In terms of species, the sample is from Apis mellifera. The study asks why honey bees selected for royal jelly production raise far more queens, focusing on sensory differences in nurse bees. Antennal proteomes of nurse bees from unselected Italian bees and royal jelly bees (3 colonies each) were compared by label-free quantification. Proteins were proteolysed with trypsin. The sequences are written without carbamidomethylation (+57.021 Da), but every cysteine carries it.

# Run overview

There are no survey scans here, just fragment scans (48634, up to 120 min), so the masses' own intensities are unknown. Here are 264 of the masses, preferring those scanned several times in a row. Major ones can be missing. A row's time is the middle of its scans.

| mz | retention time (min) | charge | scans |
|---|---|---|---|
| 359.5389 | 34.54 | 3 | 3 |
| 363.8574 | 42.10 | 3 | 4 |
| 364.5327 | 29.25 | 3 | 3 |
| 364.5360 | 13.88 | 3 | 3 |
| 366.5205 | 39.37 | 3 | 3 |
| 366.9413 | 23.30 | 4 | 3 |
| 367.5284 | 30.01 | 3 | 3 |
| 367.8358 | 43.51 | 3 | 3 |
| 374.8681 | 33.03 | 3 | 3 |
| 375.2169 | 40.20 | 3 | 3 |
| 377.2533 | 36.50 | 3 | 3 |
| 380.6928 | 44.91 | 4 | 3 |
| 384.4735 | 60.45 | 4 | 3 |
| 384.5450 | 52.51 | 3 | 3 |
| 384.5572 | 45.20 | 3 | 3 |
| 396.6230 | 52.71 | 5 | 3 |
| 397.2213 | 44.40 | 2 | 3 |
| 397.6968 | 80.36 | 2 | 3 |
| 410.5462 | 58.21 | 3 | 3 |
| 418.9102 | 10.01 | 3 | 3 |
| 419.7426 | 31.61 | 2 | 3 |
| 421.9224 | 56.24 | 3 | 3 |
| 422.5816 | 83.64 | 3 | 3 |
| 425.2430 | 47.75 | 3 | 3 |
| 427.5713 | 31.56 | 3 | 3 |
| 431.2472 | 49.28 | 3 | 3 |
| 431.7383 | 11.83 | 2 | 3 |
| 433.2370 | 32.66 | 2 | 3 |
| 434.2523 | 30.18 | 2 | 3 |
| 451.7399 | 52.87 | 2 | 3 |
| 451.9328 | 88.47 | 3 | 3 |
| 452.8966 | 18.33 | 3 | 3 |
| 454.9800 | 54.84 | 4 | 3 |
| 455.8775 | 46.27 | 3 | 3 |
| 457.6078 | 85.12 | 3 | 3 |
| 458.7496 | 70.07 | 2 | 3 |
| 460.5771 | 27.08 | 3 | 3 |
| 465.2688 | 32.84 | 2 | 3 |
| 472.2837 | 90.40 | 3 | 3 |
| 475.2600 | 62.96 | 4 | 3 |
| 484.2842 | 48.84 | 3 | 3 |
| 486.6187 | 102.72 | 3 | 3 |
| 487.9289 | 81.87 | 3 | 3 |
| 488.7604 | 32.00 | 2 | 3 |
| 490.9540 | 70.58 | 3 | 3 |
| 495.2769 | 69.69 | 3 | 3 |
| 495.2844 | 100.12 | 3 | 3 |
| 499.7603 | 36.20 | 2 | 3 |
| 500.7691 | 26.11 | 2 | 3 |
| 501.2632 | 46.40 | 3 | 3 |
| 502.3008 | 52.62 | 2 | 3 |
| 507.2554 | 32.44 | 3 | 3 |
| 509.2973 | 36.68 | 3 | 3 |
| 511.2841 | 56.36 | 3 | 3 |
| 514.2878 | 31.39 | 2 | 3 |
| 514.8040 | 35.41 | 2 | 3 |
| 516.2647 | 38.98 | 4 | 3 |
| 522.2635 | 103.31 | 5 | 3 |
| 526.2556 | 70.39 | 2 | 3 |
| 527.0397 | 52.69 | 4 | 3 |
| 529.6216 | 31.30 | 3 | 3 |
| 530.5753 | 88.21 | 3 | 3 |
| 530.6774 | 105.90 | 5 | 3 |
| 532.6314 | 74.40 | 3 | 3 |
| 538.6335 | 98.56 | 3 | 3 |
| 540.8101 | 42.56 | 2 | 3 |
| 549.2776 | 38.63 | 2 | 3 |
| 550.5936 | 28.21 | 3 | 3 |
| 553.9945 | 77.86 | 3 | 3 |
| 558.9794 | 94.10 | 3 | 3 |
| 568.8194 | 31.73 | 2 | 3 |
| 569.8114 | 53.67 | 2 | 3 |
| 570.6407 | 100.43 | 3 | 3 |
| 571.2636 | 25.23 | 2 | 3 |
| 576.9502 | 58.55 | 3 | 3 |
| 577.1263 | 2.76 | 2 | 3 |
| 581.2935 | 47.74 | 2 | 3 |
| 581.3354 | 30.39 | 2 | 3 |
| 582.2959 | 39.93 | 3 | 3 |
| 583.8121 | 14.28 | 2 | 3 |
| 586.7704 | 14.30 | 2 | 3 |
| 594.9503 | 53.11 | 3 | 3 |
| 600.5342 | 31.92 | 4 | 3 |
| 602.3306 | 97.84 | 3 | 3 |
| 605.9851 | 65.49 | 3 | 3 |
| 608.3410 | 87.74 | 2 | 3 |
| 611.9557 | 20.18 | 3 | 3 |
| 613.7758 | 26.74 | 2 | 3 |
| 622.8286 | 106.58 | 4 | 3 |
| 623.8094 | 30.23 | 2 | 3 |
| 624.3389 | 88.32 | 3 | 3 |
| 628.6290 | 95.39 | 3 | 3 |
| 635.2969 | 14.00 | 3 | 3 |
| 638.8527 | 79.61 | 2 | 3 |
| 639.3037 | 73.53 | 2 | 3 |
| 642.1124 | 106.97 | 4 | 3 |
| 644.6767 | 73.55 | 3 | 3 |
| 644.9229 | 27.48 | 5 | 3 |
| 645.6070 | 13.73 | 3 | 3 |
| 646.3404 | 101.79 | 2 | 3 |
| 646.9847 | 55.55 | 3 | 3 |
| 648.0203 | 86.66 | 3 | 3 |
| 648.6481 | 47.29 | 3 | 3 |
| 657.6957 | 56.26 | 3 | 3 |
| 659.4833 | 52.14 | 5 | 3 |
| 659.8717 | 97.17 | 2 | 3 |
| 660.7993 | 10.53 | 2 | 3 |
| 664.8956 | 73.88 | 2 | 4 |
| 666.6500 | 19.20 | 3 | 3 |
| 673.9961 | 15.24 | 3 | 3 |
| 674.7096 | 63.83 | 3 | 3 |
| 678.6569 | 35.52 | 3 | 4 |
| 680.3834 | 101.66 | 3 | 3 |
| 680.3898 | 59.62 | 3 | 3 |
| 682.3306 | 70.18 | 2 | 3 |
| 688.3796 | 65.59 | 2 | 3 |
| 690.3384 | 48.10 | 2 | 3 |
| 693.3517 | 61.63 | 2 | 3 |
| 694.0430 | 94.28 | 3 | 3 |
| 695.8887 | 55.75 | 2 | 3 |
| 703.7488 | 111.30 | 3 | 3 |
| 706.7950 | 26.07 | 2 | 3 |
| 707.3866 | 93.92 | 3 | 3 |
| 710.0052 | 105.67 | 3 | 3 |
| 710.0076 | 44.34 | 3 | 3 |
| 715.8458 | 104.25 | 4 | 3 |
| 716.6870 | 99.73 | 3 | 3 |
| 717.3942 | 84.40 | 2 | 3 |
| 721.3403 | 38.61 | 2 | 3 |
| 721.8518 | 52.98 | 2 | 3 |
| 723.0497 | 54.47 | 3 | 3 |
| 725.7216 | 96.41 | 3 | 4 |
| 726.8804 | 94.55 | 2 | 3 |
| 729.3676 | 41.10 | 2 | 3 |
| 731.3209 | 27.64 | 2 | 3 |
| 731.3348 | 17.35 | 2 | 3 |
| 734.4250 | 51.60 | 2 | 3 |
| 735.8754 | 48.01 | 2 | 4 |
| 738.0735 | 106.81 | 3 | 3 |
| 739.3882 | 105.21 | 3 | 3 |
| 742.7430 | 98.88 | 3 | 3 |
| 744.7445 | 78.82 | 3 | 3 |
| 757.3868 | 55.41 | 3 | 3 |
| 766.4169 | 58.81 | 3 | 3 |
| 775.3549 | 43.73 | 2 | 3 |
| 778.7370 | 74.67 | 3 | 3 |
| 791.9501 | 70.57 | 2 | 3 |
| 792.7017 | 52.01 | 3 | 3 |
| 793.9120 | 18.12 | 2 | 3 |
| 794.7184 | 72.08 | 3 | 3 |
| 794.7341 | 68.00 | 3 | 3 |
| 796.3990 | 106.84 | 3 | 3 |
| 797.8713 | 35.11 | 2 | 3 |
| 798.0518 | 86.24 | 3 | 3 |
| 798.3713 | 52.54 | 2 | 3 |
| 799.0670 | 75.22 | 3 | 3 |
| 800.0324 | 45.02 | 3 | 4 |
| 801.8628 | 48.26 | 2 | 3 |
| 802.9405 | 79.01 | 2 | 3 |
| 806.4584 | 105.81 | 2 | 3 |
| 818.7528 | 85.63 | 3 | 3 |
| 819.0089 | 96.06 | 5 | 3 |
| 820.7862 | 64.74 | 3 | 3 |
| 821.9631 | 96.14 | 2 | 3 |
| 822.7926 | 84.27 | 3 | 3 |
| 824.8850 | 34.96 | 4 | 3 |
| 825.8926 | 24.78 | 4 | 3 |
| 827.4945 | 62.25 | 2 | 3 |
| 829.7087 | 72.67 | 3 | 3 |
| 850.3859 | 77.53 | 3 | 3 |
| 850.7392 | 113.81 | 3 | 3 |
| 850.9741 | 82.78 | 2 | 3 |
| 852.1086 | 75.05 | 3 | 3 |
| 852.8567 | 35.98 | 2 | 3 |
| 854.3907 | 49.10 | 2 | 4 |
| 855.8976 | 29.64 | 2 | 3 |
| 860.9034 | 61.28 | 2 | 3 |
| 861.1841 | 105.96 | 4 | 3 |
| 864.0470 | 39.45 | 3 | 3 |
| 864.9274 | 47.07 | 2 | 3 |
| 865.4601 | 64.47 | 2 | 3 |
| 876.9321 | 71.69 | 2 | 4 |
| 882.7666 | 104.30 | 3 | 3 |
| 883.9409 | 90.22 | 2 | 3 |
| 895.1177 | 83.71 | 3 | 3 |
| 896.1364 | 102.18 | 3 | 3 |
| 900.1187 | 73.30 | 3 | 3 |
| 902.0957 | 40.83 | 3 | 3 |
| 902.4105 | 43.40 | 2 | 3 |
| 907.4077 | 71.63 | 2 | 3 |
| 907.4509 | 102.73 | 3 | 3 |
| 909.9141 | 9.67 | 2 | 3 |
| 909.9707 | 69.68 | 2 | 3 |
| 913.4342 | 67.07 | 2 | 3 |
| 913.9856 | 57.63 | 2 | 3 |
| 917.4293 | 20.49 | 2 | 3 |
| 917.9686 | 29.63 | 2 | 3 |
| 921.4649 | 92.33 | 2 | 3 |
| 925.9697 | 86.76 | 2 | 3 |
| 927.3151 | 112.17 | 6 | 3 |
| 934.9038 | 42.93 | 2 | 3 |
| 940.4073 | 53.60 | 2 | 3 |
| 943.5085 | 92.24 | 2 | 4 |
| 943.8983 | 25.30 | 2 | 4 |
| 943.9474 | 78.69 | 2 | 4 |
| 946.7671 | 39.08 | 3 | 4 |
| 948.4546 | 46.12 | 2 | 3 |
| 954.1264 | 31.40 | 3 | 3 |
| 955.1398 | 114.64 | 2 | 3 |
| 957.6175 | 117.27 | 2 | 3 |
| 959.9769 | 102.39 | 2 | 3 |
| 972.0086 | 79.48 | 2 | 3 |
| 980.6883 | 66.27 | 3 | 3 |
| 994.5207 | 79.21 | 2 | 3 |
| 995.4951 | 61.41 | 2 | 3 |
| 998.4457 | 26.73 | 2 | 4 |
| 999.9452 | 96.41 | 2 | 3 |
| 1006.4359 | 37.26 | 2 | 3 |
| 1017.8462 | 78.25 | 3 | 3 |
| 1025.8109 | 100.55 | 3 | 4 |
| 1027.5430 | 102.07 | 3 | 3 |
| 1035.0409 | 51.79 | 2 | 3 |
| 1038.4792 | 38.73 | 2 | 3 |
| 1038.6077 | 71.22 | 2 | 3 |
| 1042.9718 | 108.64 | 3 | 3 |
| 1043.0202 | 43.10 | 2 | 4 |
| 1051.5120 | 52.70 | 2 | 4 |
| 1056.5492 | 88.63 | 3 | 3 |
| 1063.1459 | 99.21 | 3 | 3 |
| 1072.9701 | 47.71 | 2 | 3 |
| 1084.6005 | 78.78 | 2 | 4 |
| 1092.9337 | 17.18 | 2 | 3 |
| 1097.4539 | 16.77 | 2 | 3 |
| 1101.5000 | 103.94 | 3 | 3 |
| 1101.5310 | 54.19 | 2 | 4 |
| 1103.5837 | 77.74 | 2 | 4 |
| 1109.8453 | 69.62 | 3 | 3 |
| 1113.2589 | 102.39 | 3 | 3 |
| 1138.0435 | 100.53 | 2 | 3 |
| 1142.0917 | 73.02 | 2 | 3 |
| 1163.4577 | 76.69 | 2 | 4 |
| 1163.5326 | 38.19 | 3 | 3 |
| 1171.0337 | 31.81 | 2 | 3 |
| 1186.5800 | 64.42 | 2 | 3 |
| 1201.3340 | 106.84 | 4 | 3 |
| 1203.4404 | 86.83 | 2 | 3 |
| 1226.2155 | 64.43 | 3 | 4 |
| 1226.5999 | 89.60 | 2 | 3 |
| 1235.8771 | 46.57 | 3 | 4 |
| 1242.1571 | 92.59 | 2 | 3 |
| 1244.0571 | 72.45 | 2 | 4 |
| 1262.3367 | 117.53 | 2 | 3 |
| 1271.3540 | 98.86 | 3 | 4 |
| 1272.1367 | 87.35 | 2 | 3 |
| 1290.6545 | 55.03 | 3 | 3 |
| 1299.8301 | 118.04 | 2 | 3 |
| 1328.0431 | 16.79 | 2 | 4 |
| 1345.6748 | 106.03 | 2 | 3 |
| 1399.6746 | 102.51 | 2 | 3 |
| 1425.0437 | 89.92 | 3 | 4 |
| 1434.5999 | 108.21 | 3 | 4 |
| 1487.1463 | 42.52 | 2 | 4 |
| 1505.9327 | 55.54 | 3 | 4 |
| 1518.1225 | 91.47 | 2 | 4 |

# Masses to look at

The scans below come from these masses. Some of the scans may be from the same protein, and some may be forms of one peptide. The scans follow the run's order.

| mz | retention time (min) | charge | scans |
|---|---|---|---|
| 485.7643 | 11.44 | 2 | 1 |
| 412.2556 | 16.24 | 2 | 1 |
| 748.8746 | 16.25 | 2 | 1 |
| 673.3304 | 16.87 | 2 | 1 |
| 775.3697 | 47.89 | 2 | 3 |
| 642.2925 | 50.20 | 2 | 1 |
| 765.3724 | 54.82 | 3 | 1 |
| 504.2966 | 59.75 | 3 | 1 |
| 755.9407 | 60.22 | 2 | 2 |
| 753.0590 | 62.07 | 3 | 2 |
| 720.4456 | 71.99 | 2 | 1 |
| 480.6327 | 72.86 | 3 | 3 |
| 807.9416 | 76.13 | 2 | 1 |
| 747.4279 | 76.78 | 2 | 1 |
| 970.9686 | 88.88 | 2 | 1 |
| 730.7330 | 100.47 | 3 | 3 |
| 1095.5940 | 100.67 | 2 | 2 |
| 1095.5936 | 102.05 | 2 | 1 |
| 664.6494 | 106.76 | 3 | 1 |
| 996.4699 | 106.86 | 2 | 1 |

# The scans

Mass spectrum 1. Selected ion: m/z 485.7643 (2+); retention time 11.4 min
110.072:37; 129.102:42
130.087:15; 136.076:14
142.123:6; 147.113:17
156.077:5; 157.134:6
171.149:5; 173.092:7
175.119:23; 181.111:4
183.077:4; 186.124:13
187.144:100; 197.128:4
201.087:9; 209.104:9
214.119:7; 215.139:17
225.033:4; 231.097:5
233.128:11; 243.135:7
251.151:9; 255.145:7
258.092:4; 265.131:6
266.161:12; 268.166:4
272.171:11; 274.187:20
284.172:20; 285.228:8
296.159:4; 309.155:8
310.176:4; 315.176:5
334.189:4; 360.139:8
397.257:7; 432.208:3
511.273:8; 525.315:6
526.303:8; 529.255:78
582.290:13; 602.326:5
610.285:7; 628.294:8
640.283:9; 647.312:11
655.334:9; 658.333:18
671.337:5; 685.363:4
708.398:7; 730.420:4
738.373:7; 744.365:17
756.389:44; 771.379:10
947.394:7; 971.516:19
Peak labels: y1 +K at 147.113, y2 +H at 284.172, y3 +L at 397.257, y4 +E at 526.303, y6 +TE at 756.389, b2 +TI at 215.139, y1-H2O at 129.102, y1-NH3 at 130.087, y2-H2O at 266.161, y6-H2O at 738.373, b2-H2O at 197.128, a2 at 187.144, internal-TEE at 360.139, imm H at 110.072
Proposed sequence: TITEELHK (confidence 99%)

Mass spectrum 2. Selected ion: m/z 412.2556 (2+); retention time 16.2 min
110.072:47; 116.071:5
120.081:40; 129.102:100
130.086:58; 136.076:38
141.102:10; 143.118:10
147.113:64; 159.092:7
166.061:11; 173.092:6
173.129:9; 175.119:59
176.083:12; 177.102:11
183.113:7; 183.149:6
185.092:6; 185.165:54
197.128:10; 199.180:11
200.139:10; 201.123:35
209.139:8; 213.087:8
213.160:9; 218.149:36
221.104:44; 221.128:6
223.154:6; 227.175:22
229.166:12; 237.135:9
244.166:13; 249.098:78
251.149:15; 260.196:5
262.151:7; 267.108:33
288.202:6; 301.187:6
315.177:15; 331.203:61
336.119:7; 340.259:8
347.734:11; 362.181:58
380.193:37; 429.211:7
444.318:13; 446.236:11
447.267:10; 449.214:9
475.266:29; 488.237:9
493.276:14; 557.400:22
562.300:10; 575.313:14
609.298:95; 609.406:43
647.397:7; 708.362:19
Peak labels: y1 +K at 147.113, y2 +A at 218.149, y4 +LL at 444.318, y5 +L at 557.400, y6(2+) +H at 347.734, b2 +EH at 267.108, b3 +L at 380.193, b4 +L at 493.276, y1-H2O at 129.102, y1-NH3 at 130.086, y2-H2O at 200.139, y2-NH3 at 201.123, b2-H2O at 249.098, b3-H2O at 362.181, b4-H2O at 475.266, internal-LLL at 340.259, imm H at 110.072
Proposed sequence: EHLLLAK (confidence 90%)

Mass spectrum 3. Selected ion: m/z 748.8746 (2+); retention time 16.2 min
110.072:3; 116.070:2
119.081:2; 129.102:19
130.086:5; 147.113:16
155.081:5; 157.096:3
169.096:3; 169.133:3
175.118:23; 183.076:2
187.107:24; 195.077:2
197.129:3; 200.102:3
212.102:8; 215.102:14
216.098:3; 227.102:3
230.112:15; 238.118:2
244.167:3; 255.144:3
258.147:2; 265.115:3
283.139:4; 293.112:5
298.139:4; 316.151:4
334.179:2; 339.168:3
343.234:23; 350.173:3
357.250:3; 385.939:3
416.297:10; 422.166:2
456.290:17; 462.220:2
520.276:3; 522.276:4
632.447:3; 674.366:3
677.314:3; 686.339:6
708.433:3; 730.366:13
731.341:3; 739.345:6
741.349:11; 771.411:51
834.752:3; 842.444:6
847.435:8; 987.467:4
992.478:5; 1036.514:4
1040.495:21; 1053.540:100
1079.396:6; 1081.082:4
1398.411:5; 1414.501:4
Peak labels: y1 +R at 175.118, y7 at 771.411, y8 +A at 842.444, y10 +PN at 1053.540, b2 +DV at 215.102, b3 +T at 316.151, y10-NH3 at 1036.514, b3-H2O at 298.139, a2 at 187.107, internal-PG at 155.081, internal-AP at 169.096, internal-PN at 212.102, internal-NT at 216.098, internal-TQ at 230.112, internal-PNA at 283.139
Proposed sequence: DVTQPNAPGNTNIR (confidence 99%)

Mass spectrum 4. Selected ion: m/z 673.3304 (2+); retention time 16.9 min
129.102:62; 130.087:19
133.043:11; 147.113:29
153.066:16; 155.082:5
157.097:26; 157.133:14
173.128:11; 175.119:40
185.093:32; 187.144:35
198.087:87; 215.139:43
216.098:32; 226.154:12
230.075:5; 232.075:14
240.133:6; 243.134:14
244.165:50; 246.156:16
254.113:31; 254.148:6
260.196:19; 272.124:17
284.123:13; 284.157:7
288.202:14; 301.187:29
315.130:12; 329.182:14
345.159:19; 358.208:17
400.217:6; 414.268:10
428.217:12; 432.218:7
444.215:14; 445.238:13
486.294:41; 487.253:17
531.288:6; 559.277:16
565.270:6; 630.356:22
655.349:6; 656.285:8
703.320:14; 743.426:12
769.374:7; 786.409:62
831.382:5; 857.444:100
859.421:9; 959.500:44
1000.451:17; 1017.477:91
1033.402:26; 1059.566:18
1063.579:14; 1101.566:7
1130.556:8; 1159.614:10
Peak labels: y1 +K at 147.113, y2 +P at 244.165, y3 +N at 358.208, y4 +S at 445.238, y5 +N at 559.277, y7 +LN at 786.409, y8 +A at 857.444, y9 +C at 1017.477, y10 +L at 1130.556, b3 +GSA at 216.098, b4 +L at 329.182, y1-H2O at 129.102, y1-NH3 at 130.087, y2-H2O at 226.154, y4-NH3 at 428.217, y9-NH3 at 1000.451, b3-H2O at 198.087, b8-H2O at 769.374, a4 at 301.187, internal-CA at 232.075, internal-ALC at 345.159, imm C(cam) at 133.043
Proposed sequence: GSALCALNNSNPK (confidence 99%)
Probably co-isolated: SPSITDEKPELK, charge 2, m/z 672.36; its peaks: b2 at 185.093, y2 at 260.196, b3 at 272.124, y4 at 486.294, y6 at 743.426, y8 at 959.500, y10 at 1159.614

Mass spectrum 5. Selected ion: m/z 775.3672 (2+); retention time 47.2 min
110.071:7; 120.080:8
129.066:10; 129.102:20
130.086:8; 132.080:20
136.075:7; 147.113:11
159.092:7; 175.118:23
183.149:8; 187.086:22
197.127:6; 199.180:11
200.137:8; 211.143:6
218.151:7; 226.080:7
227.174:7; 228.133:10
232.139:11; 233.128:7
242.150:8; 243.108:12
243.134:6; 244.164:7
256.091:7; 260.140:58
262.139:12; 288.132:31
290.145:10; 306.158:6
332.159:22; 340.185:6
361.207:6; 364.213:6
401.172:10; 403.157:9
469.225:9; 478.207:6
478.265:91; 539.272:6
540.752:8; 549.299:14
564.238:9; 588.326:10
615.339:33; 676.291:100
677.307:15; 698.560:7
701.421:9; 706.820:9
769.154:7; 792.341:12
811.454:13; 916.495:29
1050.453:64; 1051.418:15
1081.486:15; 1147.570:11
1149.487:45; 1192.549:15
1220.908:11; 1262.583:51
Peak labels: y1 +K at 147.113, y2 +D at 262.139, y3 +V at 361.207, y5 +NL at 588.326, y6 +L at 701.421, y8 +SQ at 916.495, y10 +CA at 1147.570, y11 +D at 1262.583, b2 +TW at 288.132, b3 +D at 403.157, y1-H2O at 129.102, y1-NH3 at 130.086, y7-H2O at 811.454, a2 at 260.140, imm W at 159.092
Proposed sequence: TWDCASQLNLVDK (confidence 99%)

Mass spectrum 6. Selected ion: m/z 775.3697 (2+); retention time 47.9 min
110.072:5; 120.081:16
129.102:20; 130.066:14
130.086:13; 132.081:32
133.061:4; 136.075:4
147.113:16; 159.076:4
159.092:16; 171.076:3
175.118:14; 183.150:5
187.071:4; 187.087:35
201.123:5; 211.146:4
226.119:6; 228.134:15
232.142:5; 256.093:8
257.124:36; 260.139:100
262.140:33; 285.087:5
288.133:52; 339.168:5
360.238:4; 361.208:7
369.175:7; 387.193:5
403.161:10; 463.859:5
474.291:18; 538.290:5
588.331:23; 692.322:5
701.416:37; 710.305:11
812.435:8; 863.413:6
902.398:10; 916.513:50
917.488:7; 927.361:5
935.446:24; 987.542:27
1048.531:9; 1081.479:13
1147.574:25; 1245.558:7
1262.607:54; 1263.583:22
The same precursor as scan 5. The peaks in common include scan 5's y1, y2, y3, y5, y6, y8, y10 and y11.
Peak labels: y1 +K at 147.113, y2 +D at 262.140, y3 +V at 361.208, y4 +L at 474.291, y5 +N at 588.331, y6 +L at 701.416, y8 +SQ at 916.513, y9 +A at 987.542, y10 +C at 1147.574, y11 +D at 1262.607, b2 +TW at 288.133, b3 +D at 403.161, y1-H2O at 129.102, y1-NH3 at 130.086, y11-NH3 at 1245.558, a2 at 260.139, internal-AS at 159.076, internal-LN at 228.134, imm W at 159.092
Proposed sequence: TWDCASQLNLVDK (confidence 99%)

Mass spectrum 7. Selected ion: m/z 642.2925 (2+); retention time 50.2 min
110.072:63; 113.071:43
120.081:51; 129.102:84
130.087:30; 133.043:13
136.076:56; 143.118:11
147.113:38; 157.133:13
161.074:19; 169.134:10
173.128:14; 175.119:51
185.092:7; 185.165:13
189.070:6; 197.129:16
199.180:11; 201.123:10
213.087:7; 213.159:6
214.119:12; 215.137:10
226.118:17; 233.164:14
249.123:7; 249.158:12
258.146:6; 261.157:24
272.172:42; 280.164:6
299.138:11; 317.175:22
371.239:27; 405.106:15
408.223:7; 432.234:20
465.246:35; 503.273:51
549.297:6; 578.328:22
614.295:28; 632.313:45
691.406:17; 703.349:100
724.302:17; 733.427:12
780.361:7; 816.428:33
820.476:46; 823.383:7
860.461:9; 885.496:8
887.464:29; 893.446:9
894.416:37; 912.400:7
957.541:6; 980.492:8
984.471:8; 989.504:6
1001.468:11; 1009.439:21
Peak labels: y1 +K at 147.113, y2 +N at 261.157, y3 +F at 408.223, y4 +G at 465.246, y5 +L at 578.328, y6 +L at 691.406, y8 +CE at 980.492, b2 +GM at 189.070, y1-H2O at 129.102, y1-NH3 at 130.087, a2 at 161.074, imm F at 120.081, imm C(cam) at 133.043
Proposed sequence: GMDCELLGFNK (confidence 99%)

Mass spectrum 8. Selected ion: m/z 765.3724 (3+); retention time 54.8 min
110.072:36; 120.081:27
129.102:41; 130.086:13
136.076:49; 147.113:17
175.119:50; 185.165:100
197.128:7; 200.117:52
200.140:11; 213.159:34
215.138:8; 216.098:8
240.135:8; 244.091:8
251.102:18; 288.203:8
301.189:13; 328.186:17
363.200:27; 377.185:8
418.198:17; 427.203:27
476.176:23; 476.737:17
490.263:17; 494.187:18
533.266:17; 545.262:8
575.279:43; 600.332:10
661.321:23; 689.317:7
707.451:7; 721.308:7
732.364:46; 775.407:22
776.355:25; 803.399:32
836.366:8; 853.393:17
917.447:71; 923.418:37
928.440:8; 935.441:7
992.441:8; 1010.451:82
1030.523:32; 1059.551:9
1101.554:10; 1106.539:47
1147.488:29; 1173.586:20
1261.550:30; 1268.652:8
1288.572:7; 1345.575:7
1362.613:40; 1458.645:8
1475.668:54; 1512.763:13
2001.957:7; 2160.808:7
Peak labels: y1 +R at 175.119, y3 +TS at 363.200, y5 +PD at 575.279, y6 +N at 689.317, y7 +S at 776.355, y8 +F at 923.418, y9 +S at 1010.451, y11 +NH at 1261.550, y12 +T at 1362.613, y13 +L at 1475.668, b2 +IV at 213.159, b3 +D at 328.186, b14(2+) at 803.399, y9-H2O at 992.441, y12-NH3 at 1345.575, y13-NH3 at 1458.645, a2 at 185.165, internal-TI-H2O at 197.128, internal-TI at 215.138, internal-NT at 216.098, internal-DYNT at 494.187, imm H at 110.072, imm F at 120.081, imm Y at 136.076
Proposed sequence: IVDYNTILTNHSFSNPDTSR (confidence 99%)
Probably co-isolated: QAM(+15.99)HQLQVATAALNAAQATADR, charge 3, m/z 766.05; its peaks: y5 at 533.266, y6 at 661.321, y7 at 732.364, b7 at 853.393, y9 at 917.447, y10 at 1030.523

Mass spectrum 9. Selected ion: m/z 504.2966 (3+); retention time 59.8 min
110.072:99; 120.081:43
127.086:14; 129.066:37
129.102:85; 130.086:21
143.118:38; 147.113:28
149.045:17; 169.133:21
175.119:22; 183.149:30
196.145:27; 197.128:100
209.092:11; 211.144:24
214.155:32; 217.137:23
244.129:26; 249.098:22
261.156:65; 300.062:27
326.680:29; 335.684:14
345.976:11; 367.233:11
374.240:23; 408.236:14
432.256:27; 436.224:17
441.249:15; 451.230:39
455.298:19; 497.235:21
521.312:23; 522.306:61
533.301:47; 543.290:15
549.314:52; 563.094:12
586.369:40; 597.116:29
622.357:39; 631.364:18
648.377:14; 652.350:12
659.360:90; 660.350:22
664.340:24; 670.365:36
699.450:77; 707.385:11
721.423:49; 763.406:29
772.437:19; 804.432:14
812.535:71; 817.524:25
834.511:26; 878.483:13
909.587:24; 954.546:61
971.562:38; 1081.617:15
Peak labels: y1 +K at 147.113, y2 +N at 261.156, y3 +I at 374.240, y4 +F at 521.312, y5 +T at 622.357, y6 +V at 721.423, y7 +I at 834.511, y8 +H at 971.562, y1-H2O at 129.102, y1-NH3 at 130.086, y2-NH3 at 244.129, y8-NH3 at 954.546, y9-H2O at 1081.617, b5-H2O at 522.306, b6-H2O at 659.360, b6-NH3 at 660.350, a2 at 214.155, imm H at 110.072, imm F at 120.081
Proposed sequence: QIGIQHIVTFINK (confidence 99%)
Probably co-isolated: VPLINALIR, charge 2, m/z 504.83; its peaks: y1 at 175.119, b2 at 197.128, y5 at 586.369, y6 at 699.450, y7 at 812.535, y8 at 909.587

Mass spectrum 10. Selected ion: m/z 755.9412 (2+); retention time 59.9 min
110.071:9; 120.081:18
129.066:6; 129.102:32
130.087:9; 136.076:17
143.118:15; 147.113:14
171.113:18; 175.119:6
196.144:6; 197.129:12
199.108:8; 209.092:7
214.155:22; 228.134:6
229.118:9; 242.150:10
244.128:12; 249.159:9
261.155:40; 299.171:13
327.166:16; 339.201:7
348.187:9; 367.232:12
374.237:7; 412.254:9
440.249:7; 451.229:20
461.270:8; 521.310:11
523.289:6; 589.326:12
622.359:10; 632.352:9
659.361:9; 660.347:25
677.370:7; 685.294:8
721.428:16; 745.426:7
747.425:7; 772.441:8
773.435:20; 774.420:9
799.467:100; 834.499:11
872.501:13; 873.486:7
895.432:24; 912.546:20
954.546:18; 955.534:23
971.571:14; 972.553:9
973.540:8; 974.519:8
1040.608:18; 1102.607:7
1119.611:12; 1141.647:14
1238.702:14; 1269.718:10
Same neutral mass as scan 9, in a different charge state and at about the same time. Recurring here: that scan's y1, y2, y3, y4, y5, y6, y7 and y8.
Peak labels: y1 +K at 147.113, y2 +N at 261.155, y3 +I at 374.237, y4 +F at 521.310, y5 +T at 622.359, y6 +V at 721.428, y7 +I at 834.499, y8 +H at 971.571, y11 +GIQ at 1269.718, b2 +QI at 242.150, b3 +G at 299.171, b4 +I at 412.254, b6 +QH at 677.370, y1-H2O at 129.102, y1-NH3 at 130.087, y2-NH3 at 244.128, y8-NH3 at 954.546, b5-NH3 at 523.289, b6-H2O at 659.361, b6-NH3 at 660.347, b7-H2O at 772.441, b7-NH3 at 773.435, b8-NH3 at 872.501, b9-H2O at 972.553, b9-NH3 at 973.540, b10-H2O at 1119.611, a2 at 214.155, parent-NH3(2+) at 747.425, internal-IG-CO at 143.118, internal-IG at 171.113, internal-IN at 228.134, imm H at 110.071, imm F at 120.081
Proposed sequence: QIGIQHIVTFINK (confidence 99%)

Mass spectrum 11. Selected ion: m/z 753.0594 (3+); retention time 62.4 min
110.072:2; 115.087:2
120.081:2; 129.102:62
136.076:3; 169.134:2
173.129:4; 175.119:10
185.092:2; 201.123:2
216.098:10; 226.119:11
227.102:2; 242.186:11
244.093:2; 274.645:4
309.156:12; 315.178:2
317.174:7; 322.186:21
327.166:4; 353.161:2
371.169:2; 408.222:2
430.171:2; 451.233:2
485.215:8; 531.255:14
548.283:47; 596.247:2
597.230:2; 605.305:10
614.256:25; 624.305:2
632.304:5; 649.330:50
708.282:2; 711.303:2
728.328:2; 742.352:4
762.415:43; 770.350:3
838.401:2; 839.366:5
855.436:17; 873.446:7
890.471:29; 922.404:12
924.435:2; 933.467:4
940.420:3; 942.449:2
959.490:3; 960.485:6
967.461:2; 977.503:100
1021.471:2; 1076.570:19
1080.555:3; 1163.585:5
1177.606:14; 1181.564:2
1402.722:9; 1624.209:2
Peak labels: nothing assigned
Proposed sequence: no peptide assigned

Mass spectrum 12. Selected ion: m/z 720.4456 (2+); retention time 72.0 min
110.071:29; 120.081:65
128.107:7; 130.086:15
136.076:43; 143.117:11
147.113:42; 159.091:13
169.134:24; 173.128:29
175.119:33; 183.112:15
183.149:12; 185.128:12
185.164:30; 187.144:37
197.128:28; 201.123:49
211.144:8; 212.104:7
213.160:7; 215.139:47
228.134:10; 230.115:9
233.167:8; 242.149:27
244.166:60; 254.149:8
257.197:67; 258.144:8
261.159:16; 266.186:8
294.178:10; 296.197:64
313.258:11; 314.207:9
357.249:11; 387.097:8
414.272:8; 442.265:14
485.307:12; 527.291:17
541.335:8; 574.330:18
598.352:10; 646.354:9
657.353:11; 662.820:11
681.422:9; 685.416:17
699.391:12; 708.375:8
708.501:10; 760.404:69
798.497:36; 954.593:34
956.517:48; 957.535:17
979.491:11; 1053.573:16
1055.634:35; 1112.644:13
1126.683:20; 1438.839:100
Peak labels: y1 +K at 147.113, y2 +P at 244.166, y3 +L at 357.249, y6 +TNI at 685.416, y7 +I at 798.497, y9 +GV at 954.593, y10 +T at 1055.634, y11 +A at 1126.683, b2 +VT at 201.123, b3 +I at 314.207, y1-NH3 at 130.086, b2-H2O at 183.112, b3-H2O at 296.197, a2 at 173.128, internal-ATG-H2O at 212.104, internal-ATG at 230.115, internal-TGV at 258.144, internal-ITNI at 442.265
Proposed sequence: VTIATGVITNILPK (confidence 99%)

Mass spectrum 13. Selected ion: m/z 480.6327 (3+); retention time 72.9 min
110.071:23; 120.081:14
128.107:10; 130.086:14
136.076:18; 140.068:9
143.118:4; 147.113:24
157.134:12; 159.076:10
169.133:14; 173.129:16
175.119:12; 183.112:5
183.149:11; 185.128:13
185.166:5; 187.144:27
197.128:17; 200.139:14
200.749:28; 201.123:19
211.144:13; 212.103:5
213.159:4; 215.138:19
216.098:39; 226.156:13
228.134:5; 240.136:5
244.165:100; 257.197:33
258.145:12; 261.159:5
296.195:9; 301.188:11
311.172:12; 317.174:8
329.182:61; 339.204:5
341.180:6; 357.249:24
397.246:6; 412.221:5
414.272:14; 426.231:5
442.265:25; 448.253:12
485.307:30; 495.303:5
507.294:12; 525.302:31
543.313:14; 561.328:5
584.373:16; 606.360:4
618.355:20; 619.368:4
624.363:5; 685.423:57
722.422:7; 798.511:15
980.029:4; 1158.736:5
The same neutral mass as scan 12, in a different charge state. Recurring here: scan 12's b2, y1, y2, y3, y6 and y7.
Peak labels: y1 +K at 147.113, y2 +P at 244.165, y3 +L at 357.249, y5 +NI at 584.373, y6 +T at 685.423, y7 +I at 798.511, b2 +VT at 201.123, b6 at 543.313, y1-NH3 at 130.086, y2-H2O at 226.156, b2-H2O at 183.112, b3-H2O at 296.195, b6-H2O at 525.302, a2 at 173.129, internal-TGV-H2O at 240.136, internal-TGV at 258.145, internal-ITN-H2O at 311.172, internal-ITN at 329.182, internal-ITNI at 442.265
Proposed sequence: VTIATGVITNILPK (confidence 99%)

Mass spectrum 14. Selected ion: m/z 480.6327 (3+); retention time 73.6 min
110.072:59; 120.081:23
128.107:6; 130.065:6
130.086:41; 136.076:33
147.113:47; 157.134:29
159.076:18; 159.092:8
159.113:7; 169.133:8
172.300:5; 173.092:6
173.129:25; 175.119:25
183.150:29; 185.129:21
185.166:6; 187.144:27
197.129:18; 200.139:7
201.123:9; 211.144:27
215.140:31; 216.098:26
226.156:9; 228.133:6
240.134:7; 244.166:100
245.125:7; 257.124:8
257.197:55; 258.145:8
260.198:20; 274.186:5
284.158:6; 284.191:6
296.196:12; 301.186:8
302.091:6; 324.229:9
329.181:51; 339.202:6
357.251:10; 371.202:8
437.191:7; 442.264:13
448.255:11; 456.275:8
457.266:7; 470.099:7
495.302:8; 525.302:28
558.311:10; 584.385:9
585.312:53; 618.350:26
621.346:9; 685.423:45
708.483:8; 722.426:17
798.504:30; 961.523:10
The same precursor as scan 13. Shared peaks include that scan's b2, y1, y2, y3, y6 and y7.
Peak labels: y1 +K at 147.113, y2 +P at 244.166, y3 +L at 357.251, y6 +TNI at 685.423, y7 +I at 798.504, b2 +VT at 201.123, y1-NH3 at 130.086, y2-H2O at 226.156, b3-H2O at 296.196, b6-H2O at 525.302, a2 at 173.129, internal-TGV-H2O at 240.134, internal-TGV at 258.145, internal-ILP at 324.229, internal-ITN at 329.181, internal-ITNI at 442.264
Proposed sequence: VTIATGVITNILPK (confidence 99%)

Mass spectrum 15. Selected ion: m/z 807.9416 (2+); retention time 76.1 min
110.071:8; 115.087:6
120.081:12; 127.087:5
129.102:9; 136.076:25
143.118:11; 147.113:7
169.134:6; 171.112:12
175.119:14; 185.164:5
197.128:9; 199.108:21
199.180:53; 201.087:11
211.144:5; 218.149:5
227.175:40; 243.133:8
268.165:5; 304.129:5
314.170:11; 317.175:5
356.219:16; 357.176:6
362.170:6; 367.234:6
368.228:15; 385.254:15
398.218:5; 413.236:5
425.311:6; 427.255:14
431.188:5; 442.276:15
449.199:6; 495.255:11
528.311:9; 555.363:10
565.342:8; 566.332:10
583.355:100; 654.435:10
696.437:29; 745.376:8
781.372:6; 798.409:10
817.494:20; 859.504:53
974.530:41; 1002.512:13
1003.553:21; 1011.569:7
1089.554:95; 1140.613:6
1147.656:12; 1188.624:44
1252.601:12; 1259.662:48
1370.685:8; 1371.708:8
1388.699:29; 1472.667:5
Peak labels: y1 +R at 175.119, y3 +PI at 385.254, y5 +PT at 583.355, y6 +I at 696.437, y7 +Y at 859.504, y8 +D at 974.530, y9 +D at 1089.554, y10 +V at 1188.624, y11 +A at 1259.662, y12 +E at 1388.699, b2 +LL at 227.175, b3 +E at 356.219, b4 +A at 427.255, y3-NH3 at 368.228, y5-H2O at 565.342, y5-NH3 at 566.332, y12-H2O at 1370.685, a2 at 199.180, internal-AV-CO at 143.118, internal-AV at 171.112, internal-PT at 199.108, internal-EA at 201.087, internal-IP at 211.144, internal-LE at 243.133, internal-LEA at 314.170, internal-LEAV at 413.236, imm Y at 136.076
Proposed sequence: LLEAVDDYIPTPIR (confidence 99%)

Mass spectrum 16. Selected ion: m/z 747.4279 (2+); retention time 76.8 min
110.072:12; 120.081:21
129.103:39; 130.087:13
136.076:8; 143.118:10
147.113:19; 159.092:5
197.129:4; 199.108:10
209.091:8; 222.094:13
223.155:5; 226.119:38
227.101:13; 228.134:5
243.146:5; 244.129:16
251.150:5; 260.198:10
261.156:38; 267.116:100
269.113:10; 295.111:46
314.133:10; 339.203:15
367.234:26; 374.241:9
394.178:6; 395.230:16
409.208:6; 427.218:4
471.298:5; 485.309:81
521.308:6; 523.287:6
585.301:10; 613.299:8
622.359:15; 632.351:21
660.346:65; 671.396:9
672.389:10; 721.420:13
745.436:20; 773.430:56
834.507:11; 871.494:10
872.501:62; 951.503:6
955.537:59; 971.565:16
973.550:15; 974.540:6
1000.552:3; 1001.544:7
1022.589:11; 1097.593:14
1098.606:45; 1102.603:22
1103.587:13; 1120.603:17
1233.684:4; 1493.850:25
Relative to scan 10, the neutral mass is about 17.03 Da lighter. The peaks in common include that scan's y1, y2, y3, y4, y5, y6, y7 and y8. Shifted by that mass: that scan's b4 to 395.230, b6 to 660.346.
Peak labels: y1 +K at 147.113, y2 +N at 261.156, y3 +I at 374.241, y4 +F at 521.308, y5 +T at 622.359, y6 +V at 721.420, y7 +I at 834.507, y8 +H at 971.565, b4 at 395.230, b5 +Q at 523.287, b6 +H at 660.346, b7 +I at 773.430, b8 +V at 872.501, b9 +T at 973.550, b10 +F at 1120.603, b11 +I at 1233.684, y1-H2O at 129.103, y1-NH3 at 130.087, y2-H2O at 243.146, y2-NH3 at 244.129, b9-H2O at 955.537, b10-H2O at 1102.603, b10-NH3 at 1103.587, a2 at 197.129, a4 at 367.234, a6 at 632.351, a7 at 745.436, parent at 1493.850, internal-HI-CO at 223.155, internal-IN at 228.134, internal-HI at 251.150, imm H at 110.072, imm F at 120.081
Proposed sequence: (-17.03)-QIGIQHIVTFINK (confidence 99%)
Probably co-isolated: MYVPESLWPQIK, charge 2, m/z 745.89; its peaks: y2 at 260.198, b2 at 295.111, b3 at 394.178, y4 at 485.309, y8 at 1000.552, y9 at 1097.593

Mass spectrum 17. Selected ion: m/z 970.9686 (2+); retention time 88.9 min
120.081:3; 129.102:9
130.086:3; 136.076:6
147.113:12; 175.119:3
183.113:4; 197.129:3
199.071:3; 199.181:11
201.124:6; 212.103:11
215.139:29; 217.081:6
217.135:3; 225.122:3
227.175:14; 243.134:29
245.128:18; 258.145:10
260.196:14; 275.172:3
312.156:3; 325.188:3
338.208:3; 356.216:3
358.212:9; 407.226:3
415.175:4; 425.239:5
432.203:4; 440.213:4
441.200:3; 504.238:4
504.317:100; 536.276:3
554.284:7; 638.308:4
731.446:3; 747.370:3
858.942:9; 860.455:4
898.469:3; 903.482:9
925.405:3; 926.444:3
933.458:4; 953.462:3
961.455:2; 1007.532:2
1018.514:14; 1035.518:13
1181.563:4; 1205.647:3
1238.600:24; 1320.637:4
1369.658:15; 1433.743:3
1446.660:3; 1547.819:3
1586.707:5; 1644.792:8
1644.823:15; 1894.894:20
Peak labels: y1 +K at 147.113, y2 +I at 260.196, y4 +PF at 504.317, y6 +NI at 731.446, y8 +GD at 903.482, y9 +D at 1018.514, y10 +Y at 1181.563, y11 +G at 1238.600, y12 +M at 1369.658, b2 +EL at 243.134, b3 +L at 356.216, y1-H2O at 129.102, y1-NH3 at 130.086, b2-H2O at 225.122, b3-H2O at 338.208, b4-H2O at 425.239, b5-H2O at 554.284, a2 at 215.139, internal-LS-H2O at 183.113, internal-SE-H2O at 199.071, internal-LS at 201.124, internal-SE at 217.081, internal-PF-CO at 217.135, internal-PF at 245.128, internal-NIP at 325.188, internal-IPF at 358.212, internal-DNIP at 440.213, imm F at 120.081, imm Y at 136.076
Proposed sequence: ELLSEMGYDGDNIPFIK (confidence 99%)
Probably co-isolated: LLAPNIDAVHLFTFDQK, charge 2, m/z 971.53; its peaks: b2 at 227.175, y2 at 275.172, y5 at 638.308, y7 at 898.469, y8 at 1035.518, y12 at 1433.743, y14 at 1644.823

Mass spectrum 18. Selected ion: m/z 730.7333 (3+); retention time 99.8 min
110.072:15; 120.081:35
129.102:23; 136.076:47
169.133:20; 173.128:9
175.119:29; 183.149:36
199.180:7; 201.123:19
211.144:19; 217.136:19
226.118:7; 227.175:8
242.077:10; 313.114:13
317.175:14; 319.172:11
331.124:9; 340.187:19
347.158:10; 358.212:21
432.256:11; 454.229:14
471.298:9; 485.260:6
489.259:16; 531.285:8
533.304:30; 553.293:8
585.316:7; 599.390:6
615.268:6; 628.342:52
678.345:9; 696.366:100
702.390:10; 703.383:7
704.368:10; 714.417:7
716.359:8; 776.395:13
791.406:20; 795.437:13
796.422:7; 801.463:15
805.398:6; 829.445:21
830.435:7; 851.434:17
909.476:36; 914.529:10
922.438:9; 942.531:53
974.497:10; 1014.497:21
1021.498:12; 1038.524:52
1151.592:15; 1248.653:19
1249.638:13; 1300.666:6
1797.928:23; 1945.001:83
Peak labels: y1 +R at 175.119, y3 +SG at 319.172, y4 +I at 432.256, y5 +T at 533.304, y6 +Y at 696.366, y7 +V at 795.437, y8 +N at 909.476, y9 +E at 1038.524, y10 +I at 1151.592, y11 +P at 1248.653, b6 at 716.359, b7 +L at 829.445, b8 +L at 942.531, y9-NH3 at 1021.498, b4-H2O at 454.229, a2 at 201.123, a8 at 914.529, internal-LP-CO at 183.149, internal-LL-CO at 199.180, internal-LP at 211.144, internal-LL at 227.175, internal-PIE at 340.187, internal-PFL at 358.212, internal-PFLL at 471.298, internal-PIENV at 553.293, imm F at 120.081, imm Y at 136.076
Proposed sequence: DLDKPFLLPIENVYTISGR (confidence 99%)

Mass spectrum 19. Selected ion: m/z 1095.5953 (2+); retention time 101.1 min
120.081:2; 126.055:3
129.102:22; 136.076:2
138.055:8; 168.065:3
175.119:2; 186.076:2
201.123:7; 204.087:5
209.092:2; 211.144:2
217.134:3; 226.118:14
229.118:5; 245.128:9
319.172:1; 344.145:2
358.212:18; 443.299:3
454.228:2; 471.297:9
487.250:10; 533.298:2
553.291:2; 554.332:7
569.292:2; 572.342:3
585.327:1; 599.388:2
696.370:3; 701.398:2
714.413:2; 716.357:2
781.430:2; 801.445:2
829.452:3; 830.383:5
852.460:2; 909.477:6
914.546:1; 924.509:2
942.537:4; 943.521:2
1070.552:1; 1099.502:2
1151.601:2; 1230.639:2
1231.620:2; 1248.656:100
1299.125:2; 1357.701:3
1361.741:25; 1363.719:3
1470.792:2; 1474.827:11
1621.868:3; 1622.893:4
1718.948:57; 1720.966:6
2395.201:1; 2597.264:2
Same neutral mass as scan 18, at another charge. Recurring here: scan 18's b8, y1, y3, y5, y6, y8, y10 and y11.
Peak labels: y1 +R at 175.119, y3 +SG at 319.172, y5 +TI at 533.298, y6 +Y at 696.370, y8 +NV at 909.477, y10 +IE at 1151.601, y11 +P at 1248.656, y12 +L at 1361.741, y13 +L at 1474.827, y15 +PF at 1718.948, b2 +DL at 229.118, b3 +D at 344.145, b5 +KP at 569.292, b6 +F at 716.357, b7 +L at 829.452, b8 +L at 942.537, y11-H2O at 1230.639, y11-NH3 at 1231.620, b4-H2O at 454.228, b8-H2O at 924.509, a2 at 201.123, a7 at 801.445, internal-LP at 211.144, internal-PF-CO at 217.134, internal-PF at 245.128, internal-PFL at 358.212, internal-PFLL at 471.297, imm F at 120.081, imm Y at 136.076
Proposed sequence: DLDKPFLLPIENVYTISGR (confidence 99%)

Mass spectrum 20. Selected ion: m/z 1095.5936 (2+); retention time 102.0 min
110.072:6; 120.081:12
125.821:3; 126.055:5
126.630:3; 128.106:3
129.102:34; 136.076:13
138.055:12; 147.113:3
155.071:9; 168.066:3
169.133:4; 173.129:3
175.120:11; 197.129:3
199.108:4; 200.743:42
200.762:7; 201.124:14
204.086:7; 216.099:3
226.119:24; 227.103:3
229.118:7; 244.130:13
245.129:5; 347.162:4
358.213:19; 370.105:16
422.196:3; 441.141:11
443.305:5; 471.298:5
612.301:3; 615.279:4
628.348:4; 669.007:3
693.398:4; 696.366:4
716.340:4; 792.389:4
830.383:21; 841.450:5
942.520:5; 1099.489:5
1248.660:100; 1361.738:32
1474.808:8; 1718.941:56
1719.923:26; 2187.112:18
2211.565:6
The same precursor as scan 19. Recurring here: that scan's b2, b8, y1, y6, y11, y12, y13 and y15.
Peak labels: y1 +R at 175.120, y6 at 696.366, y11 at 1248.660, y12 +L at 1361.738, y13 +L at 1474.808, y15 +PF at 1718.941, b2 +DL at 229.118, b8 at 942.520, a2 at 201.124, internal-DK at 244.130, internal-PF at 245.129, internal-PFL at 358.213, internal-PFLL at 471.298, imm F at 120.081, imm Y at 136.076
Proposed sequence: DLDKPFLLPIENVYTISGR (confidence 90%)

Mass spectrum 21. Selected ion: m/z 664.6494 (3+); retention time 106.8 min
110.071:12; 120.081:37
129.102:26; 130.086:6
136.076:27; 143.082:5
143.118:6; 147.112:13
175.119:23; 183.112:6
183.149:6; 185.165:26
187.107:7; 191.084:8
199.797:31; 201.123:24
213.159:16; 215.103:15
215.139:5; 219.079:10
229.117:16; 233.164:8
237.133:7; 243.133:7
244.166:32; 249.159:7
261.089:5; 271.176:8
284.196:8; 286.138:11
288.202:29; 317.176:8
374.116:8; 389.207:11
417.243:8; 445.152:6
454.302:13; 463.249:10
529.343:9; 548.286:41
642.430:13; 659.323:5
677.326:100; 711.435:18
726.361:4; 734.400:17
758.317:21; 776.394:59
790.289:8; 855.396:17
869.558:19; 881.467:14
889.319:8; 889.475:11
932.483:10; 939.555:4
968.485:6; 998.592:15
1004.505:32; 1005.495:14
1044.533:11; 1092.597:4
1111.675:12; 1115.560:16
Peak labels: y1 +R at 175.119, y2 +L at 288.202, y3 +E at 417.243, y4 +M at 548.286, y5 +E at 677.326, y6 +V at 776.394, y7 +L at 889.475, y8 +D at 1004.505, b2 +VD at 215.103, b7 at 758.317, y2-NH3 at 271.176, a2 at 187.107, internal-DVA at 286.138, internal-DEE at 374.116, internal-ADEE at 445.152
Proposed sequence: VDVADEEMVDLVEMELR (confidence 99%)

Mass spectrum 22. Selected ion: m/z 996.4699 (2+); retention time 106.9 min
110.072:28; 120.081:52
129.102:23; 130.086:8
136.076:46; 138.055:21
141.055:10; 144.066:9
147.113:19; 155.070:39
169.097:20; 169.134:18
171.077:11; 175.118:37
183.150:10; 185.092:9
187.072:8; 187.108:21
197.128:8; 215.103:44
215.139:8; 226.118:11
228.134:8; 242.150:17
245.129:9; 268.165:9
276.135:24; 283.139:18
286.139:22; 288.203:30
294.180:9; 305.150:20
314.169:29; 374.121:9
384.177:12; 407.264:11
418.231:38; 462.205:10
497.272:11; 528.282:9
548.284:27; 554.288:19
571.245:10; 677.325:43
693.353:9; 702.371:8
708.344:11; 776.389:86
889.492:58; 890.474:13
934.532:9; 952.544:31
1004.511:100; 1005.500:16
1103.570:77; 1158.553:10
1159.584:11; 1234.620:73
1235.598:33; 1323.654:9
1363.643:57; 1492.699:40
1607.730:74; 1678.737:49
The same neutral mass as scan 21, in a different charge state and at about the same time. Shared peaks include that scan's b2, y1, y2, y4, y5, y6, y7 and y8.
Peak labels: y1 +R at 175.118, y2 +L at 288.203, y4 +ME at 548.284, y5 +E at 677.325, y6 +V at 776.389, y7 +L at 889.492, y8 +D at 1004.511, y9 +V at 1103.570, y10 +M at 1234.620, y11 +E at 1363.643, y12 +E at 1492.699, y13 +D at 1607.730, y14 +A at 1678.737, b2 +VD at 215.103, b3 +V at 314.169, a2 at 187.108, internal-AD at 187.072, internal-DVA at 286.139
Proposed sequence: VDVADEEMVDLVEMELR (confidence 99%)

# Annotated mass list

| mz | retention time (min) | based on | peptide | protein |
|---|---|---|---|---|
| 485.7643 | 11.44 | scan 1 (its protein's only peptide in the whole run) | TITEELHK | Tafazzin family protein (A0A7M7LSY1) (rests on one peptide) |
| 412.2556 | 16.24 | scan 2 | EHLLLAK | Elongation factor Tu (A0A7M7R6B3) |
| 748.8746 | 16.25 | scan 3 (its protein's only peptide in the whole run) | DVTQPNAPGNTNIR | ADP-ribosyl cyclase/cyclic ADP-ribose hydrolase (A0A7M7L019) (rests on one peptide) |
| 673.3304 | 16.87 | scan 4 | GSALCALNNSNPK | Elongation factor Tu (A0A7M7R6B3) |
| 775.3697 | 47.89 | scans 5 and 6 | TWDCASQLNLVDK | Elongation factor Tu (A0A7M7R6B3) |
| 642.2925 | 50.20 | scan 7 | GMDCELLGFNK | Elongation factor Tu (A0A7M7R6B3) |
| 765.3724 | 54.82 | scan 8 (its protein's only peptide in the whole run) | IVDYNTILTNHSFSNPDTSR | Inositol polyphosphate 5-phosphatase K (A0A7M7R303) (rests on one peptide) |
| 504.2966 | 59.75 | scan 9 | QIGIQHIVTFINK | Elongation factor Tu (A0A7M7R6B3) |
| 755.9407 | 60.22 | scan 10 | QIGIQHIVTFINK | Elongation factor Tu (A0A7M7R6B3) |
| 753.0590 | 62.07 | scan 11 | no label | - |
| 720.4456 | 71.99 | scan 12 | VTIATGVITNILPK | Elongation factor Tu (A0A7M7R6B3) |
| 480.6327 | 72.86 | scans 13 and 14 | VTIATGVITNILPK | Elongation factor Tu (A0A7M7R6B3) |
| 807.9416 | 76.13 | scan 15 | LLEAVDDYIPTPIR | Elongation factor Tu (A0A7M7R6B3) |
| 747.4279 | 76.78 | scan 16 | (-17.03)-QIGIQHIVTFINK | Elongation factor Tu (A0A7M7R6B3) |
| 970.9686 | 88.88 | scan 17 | ELLSEMGYDGDNIPFIK | Elongation factor Tu (A0A7M7R6B3) |
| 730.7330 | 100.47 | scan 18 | DLDKPFLLPIENVYTISGR | Elongation factor Tu (A0A7M7R6B3) |
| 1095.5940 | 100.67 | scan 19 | DLDKPFLLPIENVYTISGR | Elongation factor Tu (A0A7M7R6B3) |
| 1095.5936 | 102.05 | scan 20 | DLDKPFLLPIENVYTISGR | Elongation factor Tu (A0A7M7R6B3) |
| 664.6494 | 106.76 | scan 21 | VDVADEEMVDLVEMELR | Elongation factor Tu (A0A7M7R6B3) |
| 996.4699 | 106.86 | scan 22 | VDVADEEMVDLVEMELR | Elongation factor Tu (A0A7M7R6B3) |

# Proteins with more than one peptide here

- Scans 2, 4, 5, 6, 7, 9, 10, 12, 13, 14, 15, 16, 17, 18, 19, 20, 21 and 22: 10 peptides of Elongation factor Tu (408328, A0A7M7R6B3). These scans cover residues 168-234, 243-275, 291-301, 386-398 and 432-445 of its 469 residues.